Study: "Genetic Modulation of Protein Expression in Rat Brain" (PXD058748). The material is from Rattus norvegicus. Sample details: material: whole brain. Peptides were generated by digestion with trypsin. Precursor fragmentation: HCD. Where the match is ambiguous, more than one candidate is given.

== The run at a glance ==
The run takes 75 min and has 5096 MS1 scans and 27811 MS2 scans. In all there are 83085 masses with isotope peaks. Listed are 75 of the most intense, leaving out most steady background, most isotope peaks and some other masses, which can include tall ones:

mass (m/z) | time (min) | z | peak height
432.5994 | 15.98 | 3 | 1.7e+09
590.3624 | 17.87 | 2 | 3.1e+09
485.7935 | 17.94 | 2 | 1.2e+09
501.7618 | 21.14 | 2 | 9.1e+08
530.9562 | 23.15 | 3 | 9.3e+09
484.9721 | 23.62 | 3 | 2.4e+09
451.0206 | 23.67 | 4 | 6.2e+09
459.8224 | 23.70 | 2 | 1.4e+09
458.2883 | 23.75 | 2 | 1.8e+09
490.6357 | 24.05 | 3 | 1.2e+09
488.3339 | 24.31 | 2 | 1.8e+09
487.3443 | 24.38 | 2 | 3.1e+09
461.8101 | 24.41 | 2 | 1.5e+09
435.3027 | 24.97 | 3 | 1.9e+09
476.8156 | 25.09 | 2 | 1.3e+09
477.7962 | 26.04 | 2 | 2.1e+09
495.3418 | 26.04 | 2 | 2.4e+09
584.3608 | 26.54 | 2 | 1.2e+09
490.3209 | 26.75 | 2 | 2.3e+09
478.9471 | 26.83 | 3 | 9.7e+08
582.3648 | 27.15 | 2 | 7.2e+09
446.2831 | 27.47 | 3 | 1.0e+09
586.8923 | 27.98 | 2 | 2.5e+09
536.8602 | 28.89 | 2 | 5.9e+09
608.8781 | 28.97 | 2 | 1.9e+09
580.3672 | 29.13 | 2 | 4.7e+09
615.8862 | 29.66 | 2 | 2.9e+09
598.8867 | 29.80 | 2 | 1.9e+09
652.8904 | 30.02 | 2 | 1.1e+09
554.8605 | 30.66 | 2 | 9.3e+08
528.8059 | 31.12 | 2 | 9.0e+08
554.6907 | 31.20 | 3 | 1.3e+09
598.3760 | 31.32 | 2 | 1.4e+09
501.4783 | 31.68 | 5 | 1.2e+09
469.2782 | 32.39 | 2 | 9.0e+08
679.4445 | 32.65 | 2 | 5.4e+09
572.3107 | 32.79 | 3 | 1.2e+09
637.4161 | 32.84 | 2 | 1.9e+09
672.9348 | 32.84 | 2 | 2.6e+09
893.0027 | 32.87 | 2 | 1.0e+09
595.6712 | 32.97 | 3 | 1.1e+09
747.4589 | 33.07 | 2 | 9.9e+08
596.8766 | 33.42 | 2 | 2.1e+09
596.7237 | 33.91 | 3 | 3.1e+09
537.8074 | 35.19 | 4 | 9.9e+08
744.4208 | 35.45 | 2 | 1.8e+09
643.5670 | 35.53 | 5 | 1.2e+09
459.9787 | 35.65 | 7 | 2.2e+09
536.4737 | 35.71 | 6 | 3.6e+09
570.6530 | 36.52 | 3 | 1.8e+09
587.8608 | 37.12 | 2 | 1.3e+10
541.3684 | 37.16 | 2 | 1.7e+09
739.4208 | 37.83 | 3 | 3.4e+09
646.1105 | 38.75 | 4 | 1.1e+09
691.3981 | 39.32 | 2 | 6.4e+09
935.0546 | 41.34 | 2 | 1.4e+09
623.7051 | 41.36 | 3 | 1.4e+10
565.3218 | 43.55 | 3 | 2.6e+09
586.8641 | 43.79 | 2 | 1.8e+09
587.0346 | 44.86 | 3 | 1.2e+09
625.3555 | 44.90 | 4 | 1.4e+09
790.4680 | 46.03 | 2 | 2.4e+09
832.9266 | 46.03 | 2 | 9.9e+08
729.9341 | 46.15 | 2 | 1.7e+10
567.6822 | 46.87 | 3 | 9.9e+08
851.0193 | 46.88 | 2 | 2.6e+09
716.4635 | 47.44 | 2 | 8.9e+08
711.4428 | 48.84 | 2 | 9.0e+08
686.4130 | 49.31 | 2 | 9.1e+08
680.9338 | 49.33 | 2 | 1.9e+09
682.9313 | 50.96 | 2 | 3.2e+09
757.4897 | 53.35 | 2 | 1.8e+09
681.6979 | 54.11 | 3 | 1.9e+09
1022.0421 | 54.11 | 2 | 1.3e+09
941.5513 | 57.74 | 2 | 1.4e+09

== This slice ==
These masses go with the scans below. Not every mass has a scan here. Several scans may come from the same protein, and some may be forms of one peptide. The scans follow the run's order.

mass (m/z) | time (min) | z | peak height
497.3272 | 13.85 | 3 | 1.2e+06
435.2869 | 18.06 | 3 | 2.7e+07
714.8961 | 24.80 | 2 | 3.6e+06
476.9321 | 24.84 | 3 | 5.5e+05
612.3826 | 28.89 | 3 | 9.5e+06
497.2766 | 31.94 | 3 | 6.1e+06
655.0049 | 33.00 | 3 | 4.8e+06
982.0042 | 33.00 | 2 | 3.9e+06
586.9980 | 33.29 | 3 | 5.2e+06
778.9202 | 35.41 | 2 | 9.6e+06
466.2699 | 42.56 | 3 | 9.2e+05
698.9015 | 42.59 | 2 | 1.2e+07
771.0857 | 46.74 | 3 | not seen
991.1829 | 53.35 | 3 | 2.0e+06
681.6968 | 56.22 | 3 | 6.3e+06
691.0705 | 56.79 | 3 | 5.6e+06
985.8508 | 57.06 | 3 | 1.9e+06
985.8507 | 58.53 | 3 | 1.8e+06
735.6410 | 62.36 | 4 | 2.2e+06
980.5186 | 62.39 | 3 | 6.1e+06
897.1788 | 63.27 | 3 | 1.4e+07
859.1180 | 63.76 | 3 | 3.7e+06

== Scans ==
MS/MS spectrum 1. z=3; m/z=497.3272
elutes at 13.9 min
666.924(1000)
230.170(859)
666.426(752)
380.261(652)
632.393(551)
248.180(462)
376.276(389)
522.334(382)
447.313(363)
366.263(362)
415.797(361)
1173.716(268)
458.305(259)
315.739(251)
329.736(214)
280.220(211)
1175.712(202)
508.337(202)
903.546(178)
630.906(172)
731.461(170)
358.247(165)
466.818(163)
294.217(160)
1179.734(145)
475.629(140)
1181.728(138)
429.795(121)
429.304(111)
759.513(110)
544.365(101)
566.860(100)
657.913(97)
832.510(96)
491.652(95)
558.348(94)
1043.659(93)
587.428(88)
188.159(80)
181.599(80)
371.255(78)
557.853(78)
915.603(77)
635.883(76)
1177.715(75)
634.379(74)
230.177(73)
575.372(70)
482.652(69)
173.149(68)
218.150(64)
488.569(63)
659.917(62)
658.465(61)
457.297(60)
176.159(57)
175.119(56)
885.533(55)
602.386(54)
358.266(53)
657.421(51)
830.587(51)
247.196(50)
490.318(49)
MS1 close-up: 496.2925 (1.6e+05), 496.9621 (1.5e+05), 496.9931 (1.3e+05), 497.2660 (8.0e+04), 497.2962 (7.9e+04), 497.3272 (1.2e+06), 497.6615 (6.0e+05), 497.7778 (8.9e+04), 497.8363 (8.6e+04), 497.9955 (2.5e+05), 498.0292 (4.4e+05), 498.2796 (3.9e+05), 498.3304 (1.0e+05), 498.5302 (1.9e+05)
Likeliest peptide: (tmt)-K(tmt)ATVGQAK(tmt) - secure, 99%
Matched peaks: {"376.276": "y1", "447.313": "y2", "575.372": "y3", "632.393": "y4", "731.461": "y5", "832.510": "y6", "903.546": "y7", "587.428": "b1", "294.217": "b1(2+)", "658.465": "b2", "329.736": "b2(2+)", "759.513": "b3", "380.261": "b3(2+)", "429.795": "b4(2+)", "915.603": "b5", "458.305": "b5(2+)", "1043.659": "b6", "522.334": "b6(2+)", "557.853": "b7(2+)", "358.266": "y1-18", "429.304": "y2-18", "558.348": "y3-17", "885.533": "y7-18", "371.255": "b3-18(2+)", "491.652": "precursor-17(3+)", "230.170": "cleaved tag"}

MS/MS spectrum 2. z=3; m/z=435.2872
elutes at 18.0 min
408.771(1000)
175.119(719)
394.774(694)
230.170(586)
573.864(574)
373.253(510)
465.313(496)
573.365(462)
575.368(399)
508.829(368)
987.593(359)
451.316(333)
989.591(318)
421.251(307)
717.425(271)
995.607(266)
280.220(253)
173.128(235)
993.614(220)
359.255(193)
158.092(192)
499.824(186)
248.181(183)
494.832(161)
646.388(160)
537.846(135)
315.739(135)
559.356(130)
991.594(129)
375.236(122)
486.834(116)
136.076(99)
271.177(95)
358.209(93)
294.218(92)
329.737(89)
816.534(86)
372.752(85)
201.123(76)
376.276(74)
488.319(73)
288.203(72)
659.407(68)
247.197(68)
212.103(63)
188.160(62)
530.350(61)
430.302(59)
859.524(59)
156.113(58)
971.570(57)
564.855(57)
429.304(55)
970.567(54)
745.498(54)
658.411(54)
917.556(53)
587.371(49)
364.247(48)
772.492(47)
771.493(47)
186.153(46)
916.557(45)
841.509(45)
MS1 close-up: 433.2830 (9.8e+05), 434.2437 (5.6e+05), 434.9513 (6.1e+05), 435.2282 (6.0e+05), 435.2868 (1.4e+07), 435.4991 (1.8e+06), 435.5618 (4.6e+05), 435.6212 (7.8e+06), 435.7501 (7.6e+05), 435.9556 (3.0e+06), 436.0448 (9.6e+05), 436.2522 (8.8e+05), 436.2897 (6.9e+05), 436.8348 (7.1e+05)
Likeliest peptide: (tmt)-K(tmt)ASAISIR - secure, 99%
Matched peaks: {"175.119": "y1", "288.203": "y2", "375.236": "y3", "488.319": "y4", "559.356": "y5", "646.388": "y6", "717.425": "y7", "294.218": "b1(2+)", "329.737": "b2(2+)", "745.498": "b3", "373.253": "b3(2+)", "816.534": "b4", "408.771": "b4(2+)", "465.313": "b5(2+)", "508.829": "b6(2+)", "158.092": "y1-17", "271.177": "y2-17", "358.209": "y3-17", "364.247": "b3-18(2+)", "499.824": "b6-18(2+)", "230.170": "cleaved tag"}

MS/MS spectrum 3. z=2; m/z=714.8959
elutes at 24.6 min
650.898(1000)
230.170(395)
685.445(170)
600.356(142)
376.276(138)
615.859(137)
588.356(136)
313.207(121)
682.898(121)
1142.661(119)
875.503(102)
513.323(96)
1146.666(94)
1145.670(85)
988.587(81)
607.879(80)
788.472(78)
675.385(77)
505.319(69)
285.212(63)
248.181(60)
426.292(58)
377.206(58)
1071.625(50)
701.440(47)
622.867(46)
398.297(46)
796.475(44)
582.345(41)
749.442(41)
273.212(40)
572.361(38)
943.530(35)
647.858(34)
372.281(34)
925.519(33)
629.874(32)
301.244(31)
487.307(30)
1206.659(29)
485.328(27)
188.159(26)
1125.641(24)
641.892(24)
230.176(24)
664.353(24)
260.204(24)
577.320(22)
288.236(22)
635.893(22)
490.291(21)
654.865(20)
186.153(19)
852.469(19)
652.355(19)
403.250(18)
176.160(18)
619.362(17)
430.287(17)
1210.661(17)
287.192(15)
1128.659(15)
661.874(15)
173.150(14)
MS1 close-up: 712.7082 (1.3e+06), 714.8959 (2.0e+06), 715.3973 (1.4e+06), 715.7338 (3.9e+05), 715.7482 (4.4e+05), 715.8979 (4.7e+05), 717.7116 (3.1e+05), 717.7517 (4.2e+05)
Likeliest peptide: (tmt)-M(ox)LSSIM(ox)EK(tmt) - probable, 90%
Matched peaks: {"376.276": "y1", "505.319": "y2", "652.355": "y3", "852.469": "y5", "377.206": "b1", "490.291": "b2", "577.320": "b3", "664.353": "b4", "487.307": "y2-18", "588.356": "y3-64", "701.440": "y4-64", "788.472": "y5-64", "875.503": "y6-64", "988.587": "y7-64", "426.292": "b2-64", "513.323": "b3-64", "600.356": "b4-64", "682.898": "precursor-64(2+)", "230.170": "cleaved tag"}

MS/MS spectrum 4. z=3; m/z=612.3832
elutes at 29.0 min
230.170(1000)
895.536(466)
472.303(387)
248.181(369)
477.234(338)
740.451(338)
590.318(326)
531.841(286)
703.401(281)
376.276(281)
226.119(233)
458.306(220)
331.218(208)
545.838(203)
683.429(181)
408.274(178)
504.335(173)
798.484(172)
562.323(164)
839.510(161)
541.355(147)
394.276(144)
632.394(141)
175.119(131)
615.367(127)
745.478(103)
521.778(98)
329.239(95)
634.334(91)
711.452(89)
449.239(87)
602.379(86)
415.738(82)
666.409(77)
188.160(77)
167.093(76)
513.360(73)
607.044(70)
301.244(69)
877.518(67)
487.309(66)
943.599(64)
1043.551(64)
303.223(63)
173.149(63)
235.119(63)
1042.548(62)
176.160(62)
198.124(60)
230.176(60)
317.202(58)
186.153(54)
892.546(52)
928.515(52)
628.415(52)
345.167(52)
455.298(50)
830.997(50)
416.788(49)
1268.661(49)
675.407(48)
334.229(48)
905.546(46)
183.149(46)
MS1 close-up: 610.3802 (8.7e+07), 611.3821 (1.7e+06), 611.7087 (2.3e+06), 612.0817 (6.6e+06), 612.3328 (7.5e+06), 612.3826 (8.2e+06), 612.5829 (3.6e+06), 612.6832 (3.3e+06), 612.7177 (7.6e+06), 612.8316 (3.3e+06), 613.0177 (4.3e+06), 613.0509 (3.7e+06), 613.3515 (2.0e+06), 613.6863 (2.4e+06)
Likeliest peptide: (tmt)-VK(tmt)EQFLQQK(tmt) - secure, 99%
Matched peaks: {"376.276": "y1", "504.335": "y2", "632.394": "y3", "745.478": "y4", "892.546": "y5", "329.239": "b1", "408.274": "b3(2+)", "943.599": "b4", "472.303": "b4(2+)", "545.838": "b5(2+)", "602.379": "b6(2+)", "666.409": "b7(2+)", "487.309": "y2-17", "615.367": "y3-17", "301.244": "a1", "230.170": "cleaved tag"}

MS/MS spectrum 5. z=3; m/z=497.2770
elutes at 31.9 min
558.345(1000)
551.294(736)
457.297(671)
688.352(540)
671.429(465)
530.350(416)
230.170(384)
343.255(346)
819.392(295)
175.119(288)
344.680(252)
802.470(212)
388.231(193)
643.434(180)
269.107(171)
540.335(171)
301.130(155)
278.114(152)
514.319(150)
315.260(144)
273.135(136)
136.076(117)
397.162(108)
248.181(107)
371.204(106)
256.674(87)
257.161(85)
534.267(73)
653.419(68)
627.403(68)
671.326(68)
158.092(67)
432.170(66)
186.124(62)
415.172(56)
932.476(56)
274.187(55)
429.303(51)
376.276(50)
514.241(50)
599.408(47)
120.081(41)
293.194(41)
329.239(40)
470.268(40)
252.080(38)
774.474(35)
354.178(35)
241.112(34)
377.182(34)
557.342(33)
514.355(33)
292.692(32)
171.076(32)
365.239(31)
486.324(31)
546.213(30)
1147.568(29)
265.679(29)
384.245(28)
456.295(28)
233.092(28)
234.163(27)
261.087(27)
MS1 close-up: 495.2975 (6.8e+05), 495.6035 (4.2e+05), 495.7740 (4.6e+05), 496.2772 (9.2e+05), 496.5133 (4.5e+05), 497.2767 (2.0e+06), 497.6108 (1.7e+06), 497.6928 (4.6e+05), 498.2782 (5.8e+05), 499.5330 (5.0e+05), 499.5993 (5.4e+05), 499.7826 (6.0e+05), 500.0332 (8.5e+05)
Likeliest peptide: (tmt)-INTLMHYNVR - secure, 99%
Matched peaks: {"175.119": "y1", "274.187": "y2", "388.231": "y3", "551.294": "y4", "688.352": "y5", "344.680": "y5(2+)", "819.392": "y6", "932.476": "y7", "1147.568": "y9", "343.255": "b1", "457.297": "b2", "558.345": "b3", "671.429": "b4", "802.470": "b5", "470.268": "b6(2+)", "158.092": "y1-17", "257.161": "y2-17", "371.204": "y3-17", "534.267": "y4-17", "671.326": "y5-17", "540.335": "b3-18", "653.419": "b4-18", "315.260": "a1", "429.303": "a2", "530.350": "a3", "643.434": "a4", "774.474": "a5", "241.112": "int(MH-28)", "269.107": "int(MH)", "273.135": "int(HY-28)", "278.114": "int(YN)", "301.130": "int(HY)", "377.182": "int(YNV)", "415.172": "int(HYN)", "432.170": "int(MHY)", "514.241": "int(HYNV)", "546.213": "int(MHYN)", "136.076": "Y immonium", "230.170": "cleaved tag"}

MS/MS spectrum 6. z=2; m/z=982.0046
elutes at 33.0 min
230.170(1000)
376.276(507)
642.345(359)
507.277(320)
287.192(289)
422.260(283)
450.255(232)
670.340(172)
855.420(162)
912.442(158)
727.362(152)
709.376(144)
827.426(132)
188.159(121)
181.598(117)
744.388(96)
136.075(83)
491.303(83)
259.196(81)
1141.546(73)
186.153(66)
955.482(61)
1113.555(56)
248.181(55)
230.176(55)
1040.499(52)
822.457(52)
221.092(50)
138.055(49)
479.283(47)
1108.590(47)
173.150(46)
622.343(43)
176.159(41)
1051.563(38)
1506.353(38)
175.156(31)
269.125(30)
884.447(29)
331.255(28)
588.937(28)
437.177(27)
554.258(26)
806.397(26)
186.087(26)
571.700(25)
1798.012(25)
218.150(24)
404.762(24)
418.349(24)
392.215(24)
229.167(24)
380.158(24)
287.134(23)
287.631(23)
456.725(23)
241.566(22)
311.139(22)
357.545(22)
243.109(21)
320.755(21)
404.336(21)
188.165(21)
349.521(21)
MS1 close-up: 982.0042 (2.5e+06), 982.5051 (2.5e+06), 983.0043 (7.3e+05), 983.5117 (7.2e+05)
Likeliest peptide: (tmt)-GYGYGQGAGTLSMDK(tmt) - secure, 99%
Matched peaks: {"376.276": "y1", "491.303": "y2", "622.343": "y3", "709.376": "y4", "822.457": "y5", "1051.563": "y8", "1108.590": "y9", "287.192": "b1", "450.255": "b2", "507.277": "b3", "670.340": "b4", "727.362": "b5", "855.420": "b6", "912.442": "b7", "1040.499": "b9", "1141.546": "b10", "259.196": "a1", "422.260": "a2", "479.283": "a3", "642.345": "a4", "827.426": "a6", "884.447": "a7", "1113.555": "a10", "186.087": "int(GQ)", "221.092": "int(YG)", "243.109": "int(GQG)", "287.134": "int(GAGT)", "136.075": "Y immonium", "230.170": "cleaved tag"}

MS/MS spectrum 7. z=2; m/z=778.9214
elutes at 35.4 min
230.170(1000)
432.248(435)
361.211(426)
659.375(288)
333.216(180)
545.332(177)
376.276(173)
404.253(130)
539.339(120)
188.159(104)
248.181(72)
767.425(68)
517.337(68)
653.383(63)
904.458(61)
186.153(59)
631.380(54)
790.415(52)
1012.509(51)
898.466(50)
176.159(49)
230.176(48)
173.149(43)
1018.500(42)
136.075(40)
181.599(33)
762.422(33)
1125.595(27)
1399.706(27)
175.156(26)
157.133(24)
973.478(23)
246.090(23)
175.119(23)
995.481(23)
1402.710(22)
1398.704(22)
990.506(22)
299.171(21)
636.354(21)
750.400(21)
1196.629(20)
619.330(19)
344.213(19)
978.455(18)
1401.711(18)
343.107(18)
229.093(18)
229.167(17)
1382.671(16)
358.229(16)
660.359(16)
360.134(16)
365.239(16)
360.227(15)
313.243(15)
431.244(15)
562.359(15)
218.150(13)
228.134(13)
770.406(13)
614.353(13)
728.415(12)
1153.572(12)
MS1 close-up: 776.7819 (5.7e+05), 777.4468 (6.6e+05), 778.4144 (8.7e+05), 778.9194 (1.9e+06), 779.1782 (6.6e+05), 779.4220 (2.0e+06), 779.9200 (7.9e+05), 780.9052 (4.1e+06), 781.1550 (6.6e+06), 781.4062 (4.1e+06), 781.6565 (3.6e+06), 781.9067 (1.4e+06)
Likeliest peptide: (tmt)-MALNMNNYK(tmt) - secure, 99%
Matched peaks: {"376.276": "y1", "539.339": "y2", "653.383": "y3", "767.425": "y4", "898.466": "y5", "1012.509": "y6", "1125.595": "y7", "1196.629": "y8", "361.211": "b1", "432.248": "b2", "545.332": "b3", "659.375": "b4", "790.415": "b5", "904.458": "b6", "1018.500": "b7", "636.354": "y3-17", "750.400": "y4-17", "995.481": "y6-17", "333.216": "a1", "404.253": "a2", "517.337": "a3", "631.380": "a4", "762.422": "a5", "990.506": "a7", "770.406": "precursor-17(2+)", "228.134": "int(LN)", "229.093": "int(NN)", "246.090": "int(NM)", "299.171": "int(ALN)", "360.134": "int(NMN)", "136.075": "Y immonium", "230.170": "cleaved tag"}

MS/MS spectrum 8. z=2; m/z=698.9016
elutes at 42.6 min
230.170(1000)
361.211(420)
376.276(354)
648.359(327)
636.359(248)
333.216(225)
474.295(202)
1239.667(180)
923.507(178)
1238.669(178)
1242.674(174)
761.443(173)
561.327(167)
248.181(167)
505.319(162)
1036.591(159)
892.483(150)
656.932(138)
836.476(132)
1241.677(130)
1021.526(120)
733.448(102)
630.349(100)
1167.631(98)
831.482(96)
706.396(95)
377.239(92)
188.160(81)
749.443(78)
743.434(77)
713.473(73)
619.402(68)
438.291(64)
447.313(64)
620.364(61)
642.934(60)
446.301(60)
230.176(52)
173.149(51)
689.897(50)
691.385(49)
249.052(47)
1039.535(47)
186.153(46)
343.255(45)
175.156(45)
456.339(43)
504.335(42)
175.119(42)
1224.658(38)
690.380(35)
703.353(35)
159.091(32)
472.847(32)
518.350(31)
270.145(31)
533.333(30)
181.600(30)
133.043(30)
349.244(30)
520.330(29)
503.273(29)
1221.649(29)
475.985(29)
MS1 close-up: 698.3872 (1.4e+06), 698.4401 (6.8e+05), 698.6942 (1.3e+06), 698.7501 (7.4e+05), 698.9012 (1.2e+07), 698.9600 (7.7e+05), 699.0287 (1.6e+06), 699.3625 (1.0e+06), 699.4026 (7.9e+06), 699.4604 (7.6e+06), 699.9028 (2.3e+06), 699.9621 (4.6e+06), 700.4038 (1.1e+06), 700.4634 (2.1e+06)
Likeliest peptide: (tmt)-MLSSIMEK(tmt) - secure, 99%
Matched peaks: {"376.276": "y1", "505.319": "y2", "636.359": "y3", "749.443": "y4", "836.476": "y5", "923.507": "y6", "1036.591": "y7", "361.211": "b1", "474.295": "b2", "561.327": "b3", "648.359": "b4", "761.443": "b5", "892.483": "b6", "1021.526": "b7", "630.349": "b4-18", "743.434": "b5-18", "333.216": "a1", "446.301": "a2", "533.333": "a3", "620.364": "a4", "733.448": "a5", "689.897": "precursor-18(2+)", "230.170": "cleaved tag"}

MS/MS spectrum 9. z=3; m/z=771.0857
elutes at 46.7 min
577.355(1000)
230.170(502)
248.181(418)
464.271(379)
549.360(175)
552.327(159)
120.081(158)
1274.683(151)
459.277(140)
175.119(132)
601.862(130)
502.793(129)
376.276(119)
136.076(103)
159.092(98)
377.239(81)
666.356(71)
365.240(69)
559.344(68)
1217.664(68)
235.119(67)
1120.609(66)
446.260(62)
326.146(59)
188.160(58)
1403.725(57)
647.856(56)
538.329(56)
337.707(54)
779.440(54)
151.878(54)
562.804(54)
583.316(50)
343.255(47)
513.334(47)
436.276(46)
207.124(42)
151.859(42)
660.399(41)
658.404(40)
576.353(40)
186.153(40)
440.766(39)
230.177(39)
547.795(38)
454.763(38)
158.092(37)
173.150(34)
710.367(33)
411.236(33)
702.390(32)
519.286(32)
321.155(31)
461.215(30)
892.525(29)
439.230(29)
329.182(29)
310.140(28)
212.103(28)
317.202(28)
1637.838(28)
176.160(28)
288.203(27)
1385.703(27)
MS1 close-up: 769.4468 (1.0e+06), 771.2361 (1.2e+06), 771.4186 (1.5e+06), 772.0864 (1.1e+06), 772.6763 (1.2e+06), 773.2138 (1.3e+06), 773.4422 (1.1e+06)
Likeliest peptide: (tmt)-FSLPPHEGPGGNLLSGALYR - secure, 99%
Matched peaks: {"175.119": "y1", "666.356": "y6", "779.440": "y7", "892.525": "y8", "1120.609": "y11", "1217.664": "y12", "1274.683": "y13", "1403.725": "y14", "1637.838": "y16", "377.239": "b1", "464.271": "b2", "577.355": "b3", "454.763": "b6(2+)", "519.286": "b7(2+)", "547.795": "b8(2+)", "710.367": "b12(2+)", "158.092": "y1-17", "321.155": "y2-17", "446.260": "b2-18", "559.344": "b3-18", "436.276": "a2", "549.360": "a3", "207.124": "int(PH-28)", "212.103": "int(GPG)", "235.119": "int(PH)", "326.146": "int(PGGN)", "329.182": "int(LSGA)", "439.230": "int(PGGNL)", "461.215": "int(PPHE)", "120.081": "F immonium", "136.076": "Y immonium", "230.170": "cleaved tag"}

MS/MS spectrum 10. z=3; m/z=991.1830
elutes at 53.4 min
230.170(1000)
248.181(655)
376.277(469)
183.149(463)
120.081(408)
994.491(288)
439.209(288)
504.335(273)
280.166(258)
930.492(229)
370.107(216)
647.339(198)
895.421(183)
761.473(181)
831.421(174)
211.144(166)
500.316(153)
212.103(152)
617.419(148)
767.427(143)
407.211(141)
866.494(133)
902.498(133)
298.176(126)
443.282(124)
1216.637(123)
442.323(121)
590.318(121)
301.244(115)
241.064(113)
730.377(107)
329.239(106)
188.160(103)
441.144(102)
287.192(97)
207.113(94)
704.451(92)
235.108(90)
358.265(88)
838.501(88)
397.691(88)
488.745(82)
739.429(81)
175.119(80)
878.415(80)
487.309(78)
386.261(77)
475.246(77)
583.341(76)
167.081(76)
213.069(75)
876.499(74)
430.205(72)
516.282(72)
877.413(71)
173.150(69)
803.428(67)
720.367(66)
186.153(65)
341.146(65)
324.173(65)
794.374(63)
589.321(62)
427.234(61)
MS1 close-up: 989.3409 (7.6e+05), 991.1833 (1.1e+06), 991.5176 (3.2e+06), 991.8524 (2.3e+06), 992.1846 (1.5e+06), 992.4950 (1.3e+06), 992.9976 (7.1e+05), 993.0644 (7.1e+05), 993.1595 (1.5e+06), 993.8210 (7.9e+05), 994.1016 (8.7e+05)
Likeliest peptide: (tmt)-GVGM(ox)GM(ox)TVPISFAVFPNEDGSLQK(tmt) - secure, 99%
Matched peaks: {"376.277": "y1", "504.335": "y2", "617.419": "y3", "704.451": "y4", "761.473": "y5", "876.499": "y6", "1216.637": "y9", "287.192": "b1", "386.261": "b2", "443.282": "b3", "590.318": "b4", "647.339": "b5", "794.374": "b6", "895.421": "b7", "994.491": "b8", "487.309": "y2-17", "583.341": "b5-64", "730.377": "b6-64", "831.421": "b7-64", "877.413": "b7-18", "930.492": "b8-64", "358.265": "a2", "280.166": "int(TVP-18)", "298.176": "int(TVP)", "341.146": "int(PNE)", "516.282": "int(PISFA)", "120.081": "F immonium", "230.170": "cleaved tag", "878.415": "b7-18 M+1"}

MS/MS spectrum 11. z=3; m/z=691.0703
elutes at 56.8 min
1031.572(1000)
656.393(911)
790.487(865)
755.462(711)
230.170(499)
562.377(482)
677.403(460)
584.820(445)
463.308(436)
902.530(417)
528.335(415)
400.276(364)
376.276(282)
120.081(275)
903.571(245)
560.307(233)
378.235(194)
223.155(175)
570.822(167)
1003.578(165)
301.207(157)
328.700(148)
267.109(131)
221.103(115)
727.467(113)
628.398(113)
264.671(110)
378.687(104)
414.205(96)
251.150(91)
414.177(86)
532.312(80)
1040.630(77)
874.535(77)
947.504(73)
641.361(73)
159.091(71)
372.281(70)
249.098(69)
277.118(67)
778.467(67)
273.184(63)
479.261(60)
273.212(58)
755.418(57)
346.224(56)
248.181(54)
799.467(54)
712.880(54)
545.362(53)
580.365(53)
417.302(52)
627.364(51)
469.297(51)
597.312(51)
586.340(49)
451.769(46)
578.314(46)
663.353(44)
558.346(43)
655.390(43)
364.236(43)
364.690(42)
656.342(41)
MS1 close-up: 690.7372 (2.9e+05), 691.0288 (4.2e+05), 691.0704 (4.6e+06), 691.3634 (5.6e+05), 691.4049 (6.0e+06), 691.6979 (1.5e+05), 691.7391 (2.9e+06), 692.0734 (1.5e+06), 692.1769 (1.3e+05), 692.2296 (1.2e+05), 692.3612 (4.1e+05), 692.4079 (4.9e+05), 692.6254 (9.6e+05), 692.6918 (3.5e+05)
Likeliest peptide: (tmt)-AVQQVFEHILDVSK(tmt) - secure, 99%
Matched peaks: {"376.276": "y1", "463.308": "y2", "562.377": "y3", "677.403": "y4", "790.487": "y5", "903.571": "y6", "1040.630": "y7", "301.207": "b1", "400.276": "b2", "528.335": "b3", "656.393": "b4", "755.462": "b5", "902.530": "b6", "1031.572": "b7", "584.820": "b8(2+)", "641.361": "b9(2+)", "755.418": "b11(2+)", "223.155": "y2-18(2+)", "273.212": "a1", "372.281": "a2", "628.398": "a4", "727.467": "a5", "874.535": "a6", "1003.578": "a7", "249.098": "int(EH-18)", "251.150": "int(HI)", "267.109": "int(EH)", "277.118": "int(FE)", "364.236": "int(HIL)", "414.177": "int(FEH)", "479.261": "int(HILD)", "120.081": "F immonium", "230.170": "cleaved tag"}

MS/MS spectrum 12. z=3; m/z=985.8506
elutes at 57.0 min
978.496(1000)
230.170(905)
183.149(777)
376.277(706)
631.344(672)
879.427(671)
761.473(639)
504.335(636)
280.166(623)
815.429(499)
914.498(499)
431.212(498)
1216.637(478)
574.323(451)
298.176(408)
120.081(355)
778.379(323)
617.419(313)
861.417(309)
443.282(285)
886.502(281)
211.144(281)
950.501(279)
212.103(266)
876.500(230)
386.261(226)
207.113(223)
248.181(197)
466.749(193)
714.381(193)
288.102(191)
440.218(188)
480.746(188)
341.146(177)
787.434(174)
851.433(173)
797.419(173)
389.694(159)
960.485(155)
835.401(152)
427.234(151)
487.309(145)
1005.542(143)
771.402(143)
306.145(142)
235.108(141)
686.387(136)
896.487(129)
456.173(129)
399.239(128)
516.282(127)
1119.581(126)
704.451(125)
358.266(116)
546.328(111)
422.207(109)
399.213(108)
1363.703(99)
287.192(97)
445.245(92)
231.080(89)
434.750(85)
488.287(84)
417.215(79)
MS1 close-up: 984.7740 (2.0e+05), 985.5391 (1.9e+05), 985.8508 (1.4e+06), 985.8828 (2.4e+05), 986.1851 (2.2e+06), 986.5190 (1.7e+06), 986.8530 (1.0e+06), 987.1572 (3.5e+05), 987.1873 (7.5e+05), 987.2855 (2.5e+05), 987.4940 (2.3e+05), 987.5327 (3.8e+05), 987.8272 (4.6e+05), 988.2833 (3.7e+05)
Compared with scan 10, the neutral mass is about 16.00 Da lighter. The peaks in common include scan 10's b3, y1, y2, y3, y4, y5, y6 and y9. Moved by the same mass: that scan's b4 to 574.323, b5 to 631.344, b6 to 778.379, b7 to 879.427, b8 to 978.496.
Likeliest peptide: (tmt)-GVGMGM(ox)TVPISFAVFPNEDGSLQK(tmt) - secure, 99%
Matched peaks: {"376.277": "y1", "504.335": "y2", "617.419": "y3", "704.451": "y4", "761.473": "y5", "876.500": "y6", "1005.542": "y7", "1119.581": "y8", "1216.637": "y9", "1363.703": "y10", "287.192": "b1", "386.261": "b2", "443.282": "b3", "574.323": "b4", "631.344": "b5", "778.379": "b6", "879.427": "b7", "978.496": "b8", "487.309": "y2-17", "714.381": "b6-64", "815.429": "b7-64", "861.417": "b7-18", "914.498": "b8-64", "960.485": "b8-18", "358.266": "a2", "546.328": "a4", "851.433": "a7", "950.501": "a8", "183.149": "int(PI-28)", "207.113": "int(SF-28)", "211.144": "int(PI)", "212.103": "int(PN)", "235.108": "int(SF)", "280.166": "int(TVP-18)", "298.176": "int(TVP)", "306.145": "int(SFA)", "341.146": "int(PNE)", "445.245": "int(PISF)", "456.173": "int(PNED)", "516.282": "int(PISFA)", "120.081": "F immonium", "230.170": "cleaved tag"}

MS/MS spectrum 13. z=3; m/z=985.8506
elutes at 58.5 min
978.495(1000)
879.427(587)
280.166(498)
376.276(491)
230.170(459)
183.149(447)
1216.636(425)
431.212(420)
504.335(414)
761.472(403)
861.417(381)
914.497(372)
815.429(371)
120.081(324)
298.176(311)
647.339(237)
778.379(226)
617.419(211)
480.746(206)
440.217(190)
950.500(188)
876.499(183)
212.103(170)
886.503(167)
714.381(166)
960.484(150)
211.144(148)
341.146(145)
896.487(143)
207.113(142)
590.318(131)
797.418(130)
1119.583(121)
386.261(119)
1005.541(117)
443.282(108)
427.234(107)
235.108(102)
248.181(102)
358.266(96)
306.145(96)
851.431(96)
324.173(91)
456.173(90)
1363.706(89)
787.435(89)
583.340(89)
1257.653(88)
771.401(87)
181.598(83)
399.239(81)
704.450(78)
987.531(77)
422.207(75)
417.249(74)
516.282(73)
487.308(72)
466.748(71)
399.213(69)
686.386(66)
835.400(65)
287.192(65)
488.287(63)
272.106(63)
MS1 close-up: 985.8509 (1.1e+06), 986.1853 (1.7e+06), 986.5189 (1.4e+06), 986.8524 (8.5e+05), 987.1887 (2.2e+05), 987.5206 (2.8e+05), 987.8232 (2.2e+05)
The same precursor as scan 12. A modification may sit on another residue here, which would move the fragments between the two sites. Recurring here: scan 12's y3, y4, y5, y6, y7, y8, y9 and y10.
Likeliest peptide: (tmt)-GVGM(ox)GMTVPISFAVFPNEDGSLQK(tmt) - secure, 99%
Matched peaks: {"376.276": "y1", "504.335": "y2", "617.419": "y3", "704.450": "y4", "761.472": "y5", "876.499": "y6", "1005.541": "y7", "1119.583": "y8", "1216.636": "y9", "1363.706": "y10", "287.192": "b1", "386.261": "b2", "443.282": "b3", "590.318": "b4", "647.339": "b5", "778.379": "b6", "879.427": "b7", "978.495": "b8", "487.308": "y2-17", "987.531": "y7-18", "583.340": "b5-64", "714.381": "b6-64", "815.429": "b7-64", "861.417": "b7-18", "914.497": "b8-64", "960.484": "b8-18", "1257.653": "b11-18", "358.266": "a2", "851.431": "a7", "950.500": "a8", "183.149": "int(PI-28)", "207.113": "int(SF-28)", "211.144": "int(PI)", "212.103": "int(PN)", "235.108": "int(SF)", "280.166": "int(TVP-18)", "298.176": "int(TVP)", "306.145": "int(SFA)", "341.146": "int(PNE)", "456.173": "int(PNED)", "516.282": "int(PISFA)", "120.081": "F immonium", "230.170": "cleaved tag"}

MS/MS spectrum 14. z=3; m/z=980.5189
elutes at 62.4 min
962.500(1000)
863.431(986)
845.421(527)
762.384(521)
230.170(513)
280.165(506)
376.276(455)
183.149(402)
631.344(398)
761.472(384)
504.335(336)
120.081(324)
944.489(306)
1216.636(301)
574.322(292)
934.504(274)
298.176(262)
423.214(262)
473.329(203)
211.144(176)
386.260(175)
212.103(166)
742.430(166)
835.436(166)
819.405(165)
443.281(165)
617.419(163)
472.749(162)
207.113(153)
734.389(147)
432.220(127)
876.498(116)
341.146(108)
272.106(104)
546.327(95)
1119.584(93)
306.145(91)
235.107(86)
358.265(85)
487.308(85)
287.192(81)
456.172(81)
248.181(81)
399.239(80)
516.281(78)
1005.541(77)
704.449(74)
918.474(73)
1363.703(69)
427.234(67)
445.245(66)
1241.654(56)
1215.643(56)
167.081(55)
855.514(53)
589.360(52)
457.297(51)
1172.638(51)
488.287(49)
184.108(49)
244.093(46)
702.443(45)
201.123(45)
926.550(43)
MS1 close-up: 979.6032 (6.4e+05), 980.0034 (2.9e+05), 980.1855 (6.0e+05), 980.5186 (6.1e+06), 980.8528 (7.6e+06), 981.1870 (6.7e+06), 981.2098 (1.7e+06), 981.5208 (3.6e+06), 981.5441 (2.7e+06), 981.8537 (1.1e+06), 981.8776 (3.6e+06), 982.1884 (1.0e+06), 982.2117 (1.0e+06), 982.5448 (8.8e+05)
Against scan 12, the neutral mass is about 16.00 Da lighter. Recurring here: that scan's y3, y4, y5, y6, y7, y8, y9 and y10. Moved by the same mass: that scan's b6 to 762.384, b7 to 863.431, b8 to 962.500.
Likeliest peptide: (tmt)-GVGMGMTVPISFAVFPNEDGSLQK(tmt) - secure, 99%
Matched peaks: {"376.276": "y1", "504.335": "y2", "617.419": "y3", "704.449": "y4", "761.472": "y5", "876.498": "y6", "1005.541": "y7", "1119.584": "y8", "1216.636": "y9", "1363.703": "y10", "287.192": "b1", "386.260": "b2", "443.281": "b3", "574.322": "b4", "631.344": "b5", "762.384": "b6", "863.431": "b7", "962.500": "b8", "1172.638": "b10", "487.308": "y2-17", "845.421": "b7-18", "944.489": "b8-18", "1241.654": "b11-18", "358.265": "a2", "546.327": "a4", "734.389": "a6", "835.436": "a7", "934.504": "a8", "183.149": "int(PI-28)", "184.108": "int(PN-28)", "201.123": "int(TV)", "207.113": "int(SF-28)", "211.144": "int(PI)", "212.103": "int(PN)", "235.107": "int(SF)", "244.093": "int(NE)", "280.165": "int(TVP-18)", "298.176": "int(TVP)", "306.145": "int(SFA)", "341.146": "int(PNE)", "445.245": "int(PISF)", "456.172": "int(PNED)", "516.281": "int(PISFA)", "120.081": "F immonium", "230.170": "cleaved tag"}

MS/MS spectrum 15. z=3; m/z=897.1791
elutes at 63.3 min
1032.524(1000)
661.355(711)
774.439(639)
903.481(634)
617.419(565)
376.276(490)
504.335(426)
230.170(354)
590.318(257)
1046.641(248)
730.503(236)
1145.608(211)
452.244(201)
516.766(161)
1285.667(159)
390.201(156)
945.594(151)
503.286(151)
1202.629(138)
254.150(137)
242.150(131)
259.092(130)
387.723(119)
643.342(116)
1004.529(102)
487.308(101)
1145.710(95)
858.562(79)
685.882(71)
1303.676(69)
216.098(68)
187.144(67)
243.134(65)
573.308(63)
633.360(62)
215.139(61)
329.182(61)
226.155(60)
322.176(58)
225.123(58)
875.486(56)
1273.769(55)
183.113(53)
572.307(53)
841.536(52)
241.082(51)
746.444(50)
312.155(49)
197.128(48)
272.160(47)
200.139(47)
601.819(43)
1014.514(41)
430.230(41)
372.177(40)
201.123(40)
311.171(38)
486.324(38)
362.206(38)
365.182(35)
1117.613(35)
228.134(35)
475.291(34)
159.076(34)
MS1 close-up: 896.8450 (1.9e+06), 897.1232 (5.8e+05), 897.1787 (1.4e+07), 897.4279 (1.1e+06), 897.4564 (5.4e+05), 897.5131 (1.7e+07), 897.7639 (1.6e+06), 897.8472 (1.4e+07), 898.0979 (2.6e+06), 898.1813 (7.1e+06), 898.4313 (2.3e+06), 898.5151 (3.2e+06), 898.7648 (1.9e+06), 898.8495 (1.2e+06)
Likeliest peptide: (tmt)-C(cam)LSALEELGTLQVTSQILQK(tmt) - secure, 99%
Matched peaks: {"376.276": "y1", "504.335": "y2", "617.419": "y3", "730.503": "y4", "858.562": "y5", "945.594": "y6", "1046.641": "y7", "1145.710": "y8", "1273.769": "y9", "390.201": "b1", "503.286": "b2", "590.318": "b3", "661.355": "b4", "774.439": "b5", "903.481": "b6", "1032.524": "b7", "1145.608": "b8", "1202.629": "b9", "1303.676": "b10", "486.324": "y2-18", "487.308": "y2-17", "841.536": "y5-17", "572.307": "b3-18", "643.342": "b4-18", "1014.514": "b7-18", "1285.667": "b10-18", "362.206": "a1", "475.291": "a2", "633.360": "a4", "746.444": "a5", "875.486": "a6", "1004.529": "a7", "1117.613": "a8", "159.076": "int(SA)", "183.113": "int(LS-18)", "187.144": "int(TL-28)", "197.128": "int(TL-18)", "200.139": "int(QV-28)", "201.123": "int(LS)", "215.139": "int(TL)", "216.098": "int(SQ)", "225.123": "int(LE-18)", "228.134": "int(QV)", "241.082": "int(EE-18)", "242.150": "int(LQ)", "243.134": "int(LE)", "254.150": "int(LSA-18)", "259.092": "int(EE)", "272.160": "int(LSA)", "311.171": "int(QVT-18)", "329.182": "int(QVT)", "372.177": "int(LEE)", "430.230": "int(TSQI)", "230.170": "cleaved tag"}

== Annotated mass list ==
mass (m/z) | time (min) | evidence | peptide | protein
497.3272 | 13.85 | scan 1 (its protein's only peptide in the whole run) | (tmt)-K(tmt)ATVGQAK(tmt) | Akap5 (rests on one peptide)
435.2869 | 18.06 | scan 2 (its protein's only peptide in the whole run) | (tmt)-K(tmt)ASAISIR | Pcnp (rests on one peptide)
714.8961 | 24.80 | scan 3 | (tmt)-M(ox)LSSIM(ox)EK(tmt) | Ak1
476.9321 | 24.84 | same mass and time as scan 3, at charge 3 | (tmt)-M(ox)LSSIM(ox)EK(tmt) | Ak1
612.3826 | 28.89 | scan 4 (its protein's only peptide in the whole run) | (tmt)-VK(tmt)EQFLQQK(tmt) | Golga3 (rests on one peptide)
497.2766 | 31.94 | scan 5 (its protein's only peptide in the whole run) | (tmt)-INTLMHYNVR | Plxnb2 (rests on one peptide)
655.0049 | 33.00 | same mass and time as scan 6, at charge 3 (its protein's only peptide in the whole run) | (tmt)-GYGYGQGAGTLSMDK(tmt) | Csrp1 (rests on one peptide)
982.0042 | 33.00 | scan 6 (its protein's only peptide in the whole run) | (tmt)-GYGYGQGAGTLSMDK(tmt) | Csrp1 (rests on one peptide)
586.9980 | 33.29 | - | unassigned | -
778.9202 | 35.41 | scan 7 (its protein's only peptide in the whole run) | (tmt)-MALNMNNYK(tmt) | Nebl (rests on one peptide)
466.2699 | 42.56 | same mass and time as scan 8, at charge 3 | (tmt)-MLSSIMEK(tmt) | Ak1
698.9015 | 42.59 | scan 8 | (tmt)-MLSSIMEK(tmt) | Ak1
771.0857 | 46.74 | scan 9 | (tmt)-FSLPPHEGPGGNLLSGALYR | Dctn1
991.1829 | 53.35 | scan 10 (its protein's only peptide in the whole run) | (tmt)-GVGM(ox)GM(ox)TVPISFAVFPNEDGSLQK(tmt) | Hebp1 (rests on one peptide)
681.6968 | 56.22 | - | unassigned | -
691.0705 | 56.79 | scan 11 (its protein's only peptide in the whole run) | (tmt)-AVQQVFEHILDVSK(tmt) | Complement C2 (A0A8J8YKQ8) (rests on one peptide)
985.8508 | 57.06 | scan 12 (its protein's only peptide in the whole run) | (tmt)-GVGMGM(ox)TVPISFAVFPNEDGSLQK(tmt) | Hebp1 (rests on one peptide)
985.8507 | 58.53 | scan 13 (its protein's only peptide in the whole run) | (tmt)-GVGM(ox)GMTVPISFAVFPNEDGSLQK(tmt) | Hebp1 (rests on one peptide)
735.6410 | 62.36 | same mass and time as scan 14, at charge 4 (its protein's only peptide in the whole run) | (tmt)-GVGMGMTVPISFAVFPNEDGSLQK(tmt) | Hebp1 (rests on one peptide)
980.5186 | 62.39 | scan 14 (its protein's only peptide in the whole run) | (tmt)-GVGMGMTVPISFAVFPNEDGSLQK(tmt) | Hebp1 (rests on one peptide)
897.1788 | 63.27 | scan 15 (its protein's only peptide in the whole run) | (tmt)-C(cam)LSALEELGTLQVTSQILQK(tmt) | Hdgfl2 (rests on one peptide)
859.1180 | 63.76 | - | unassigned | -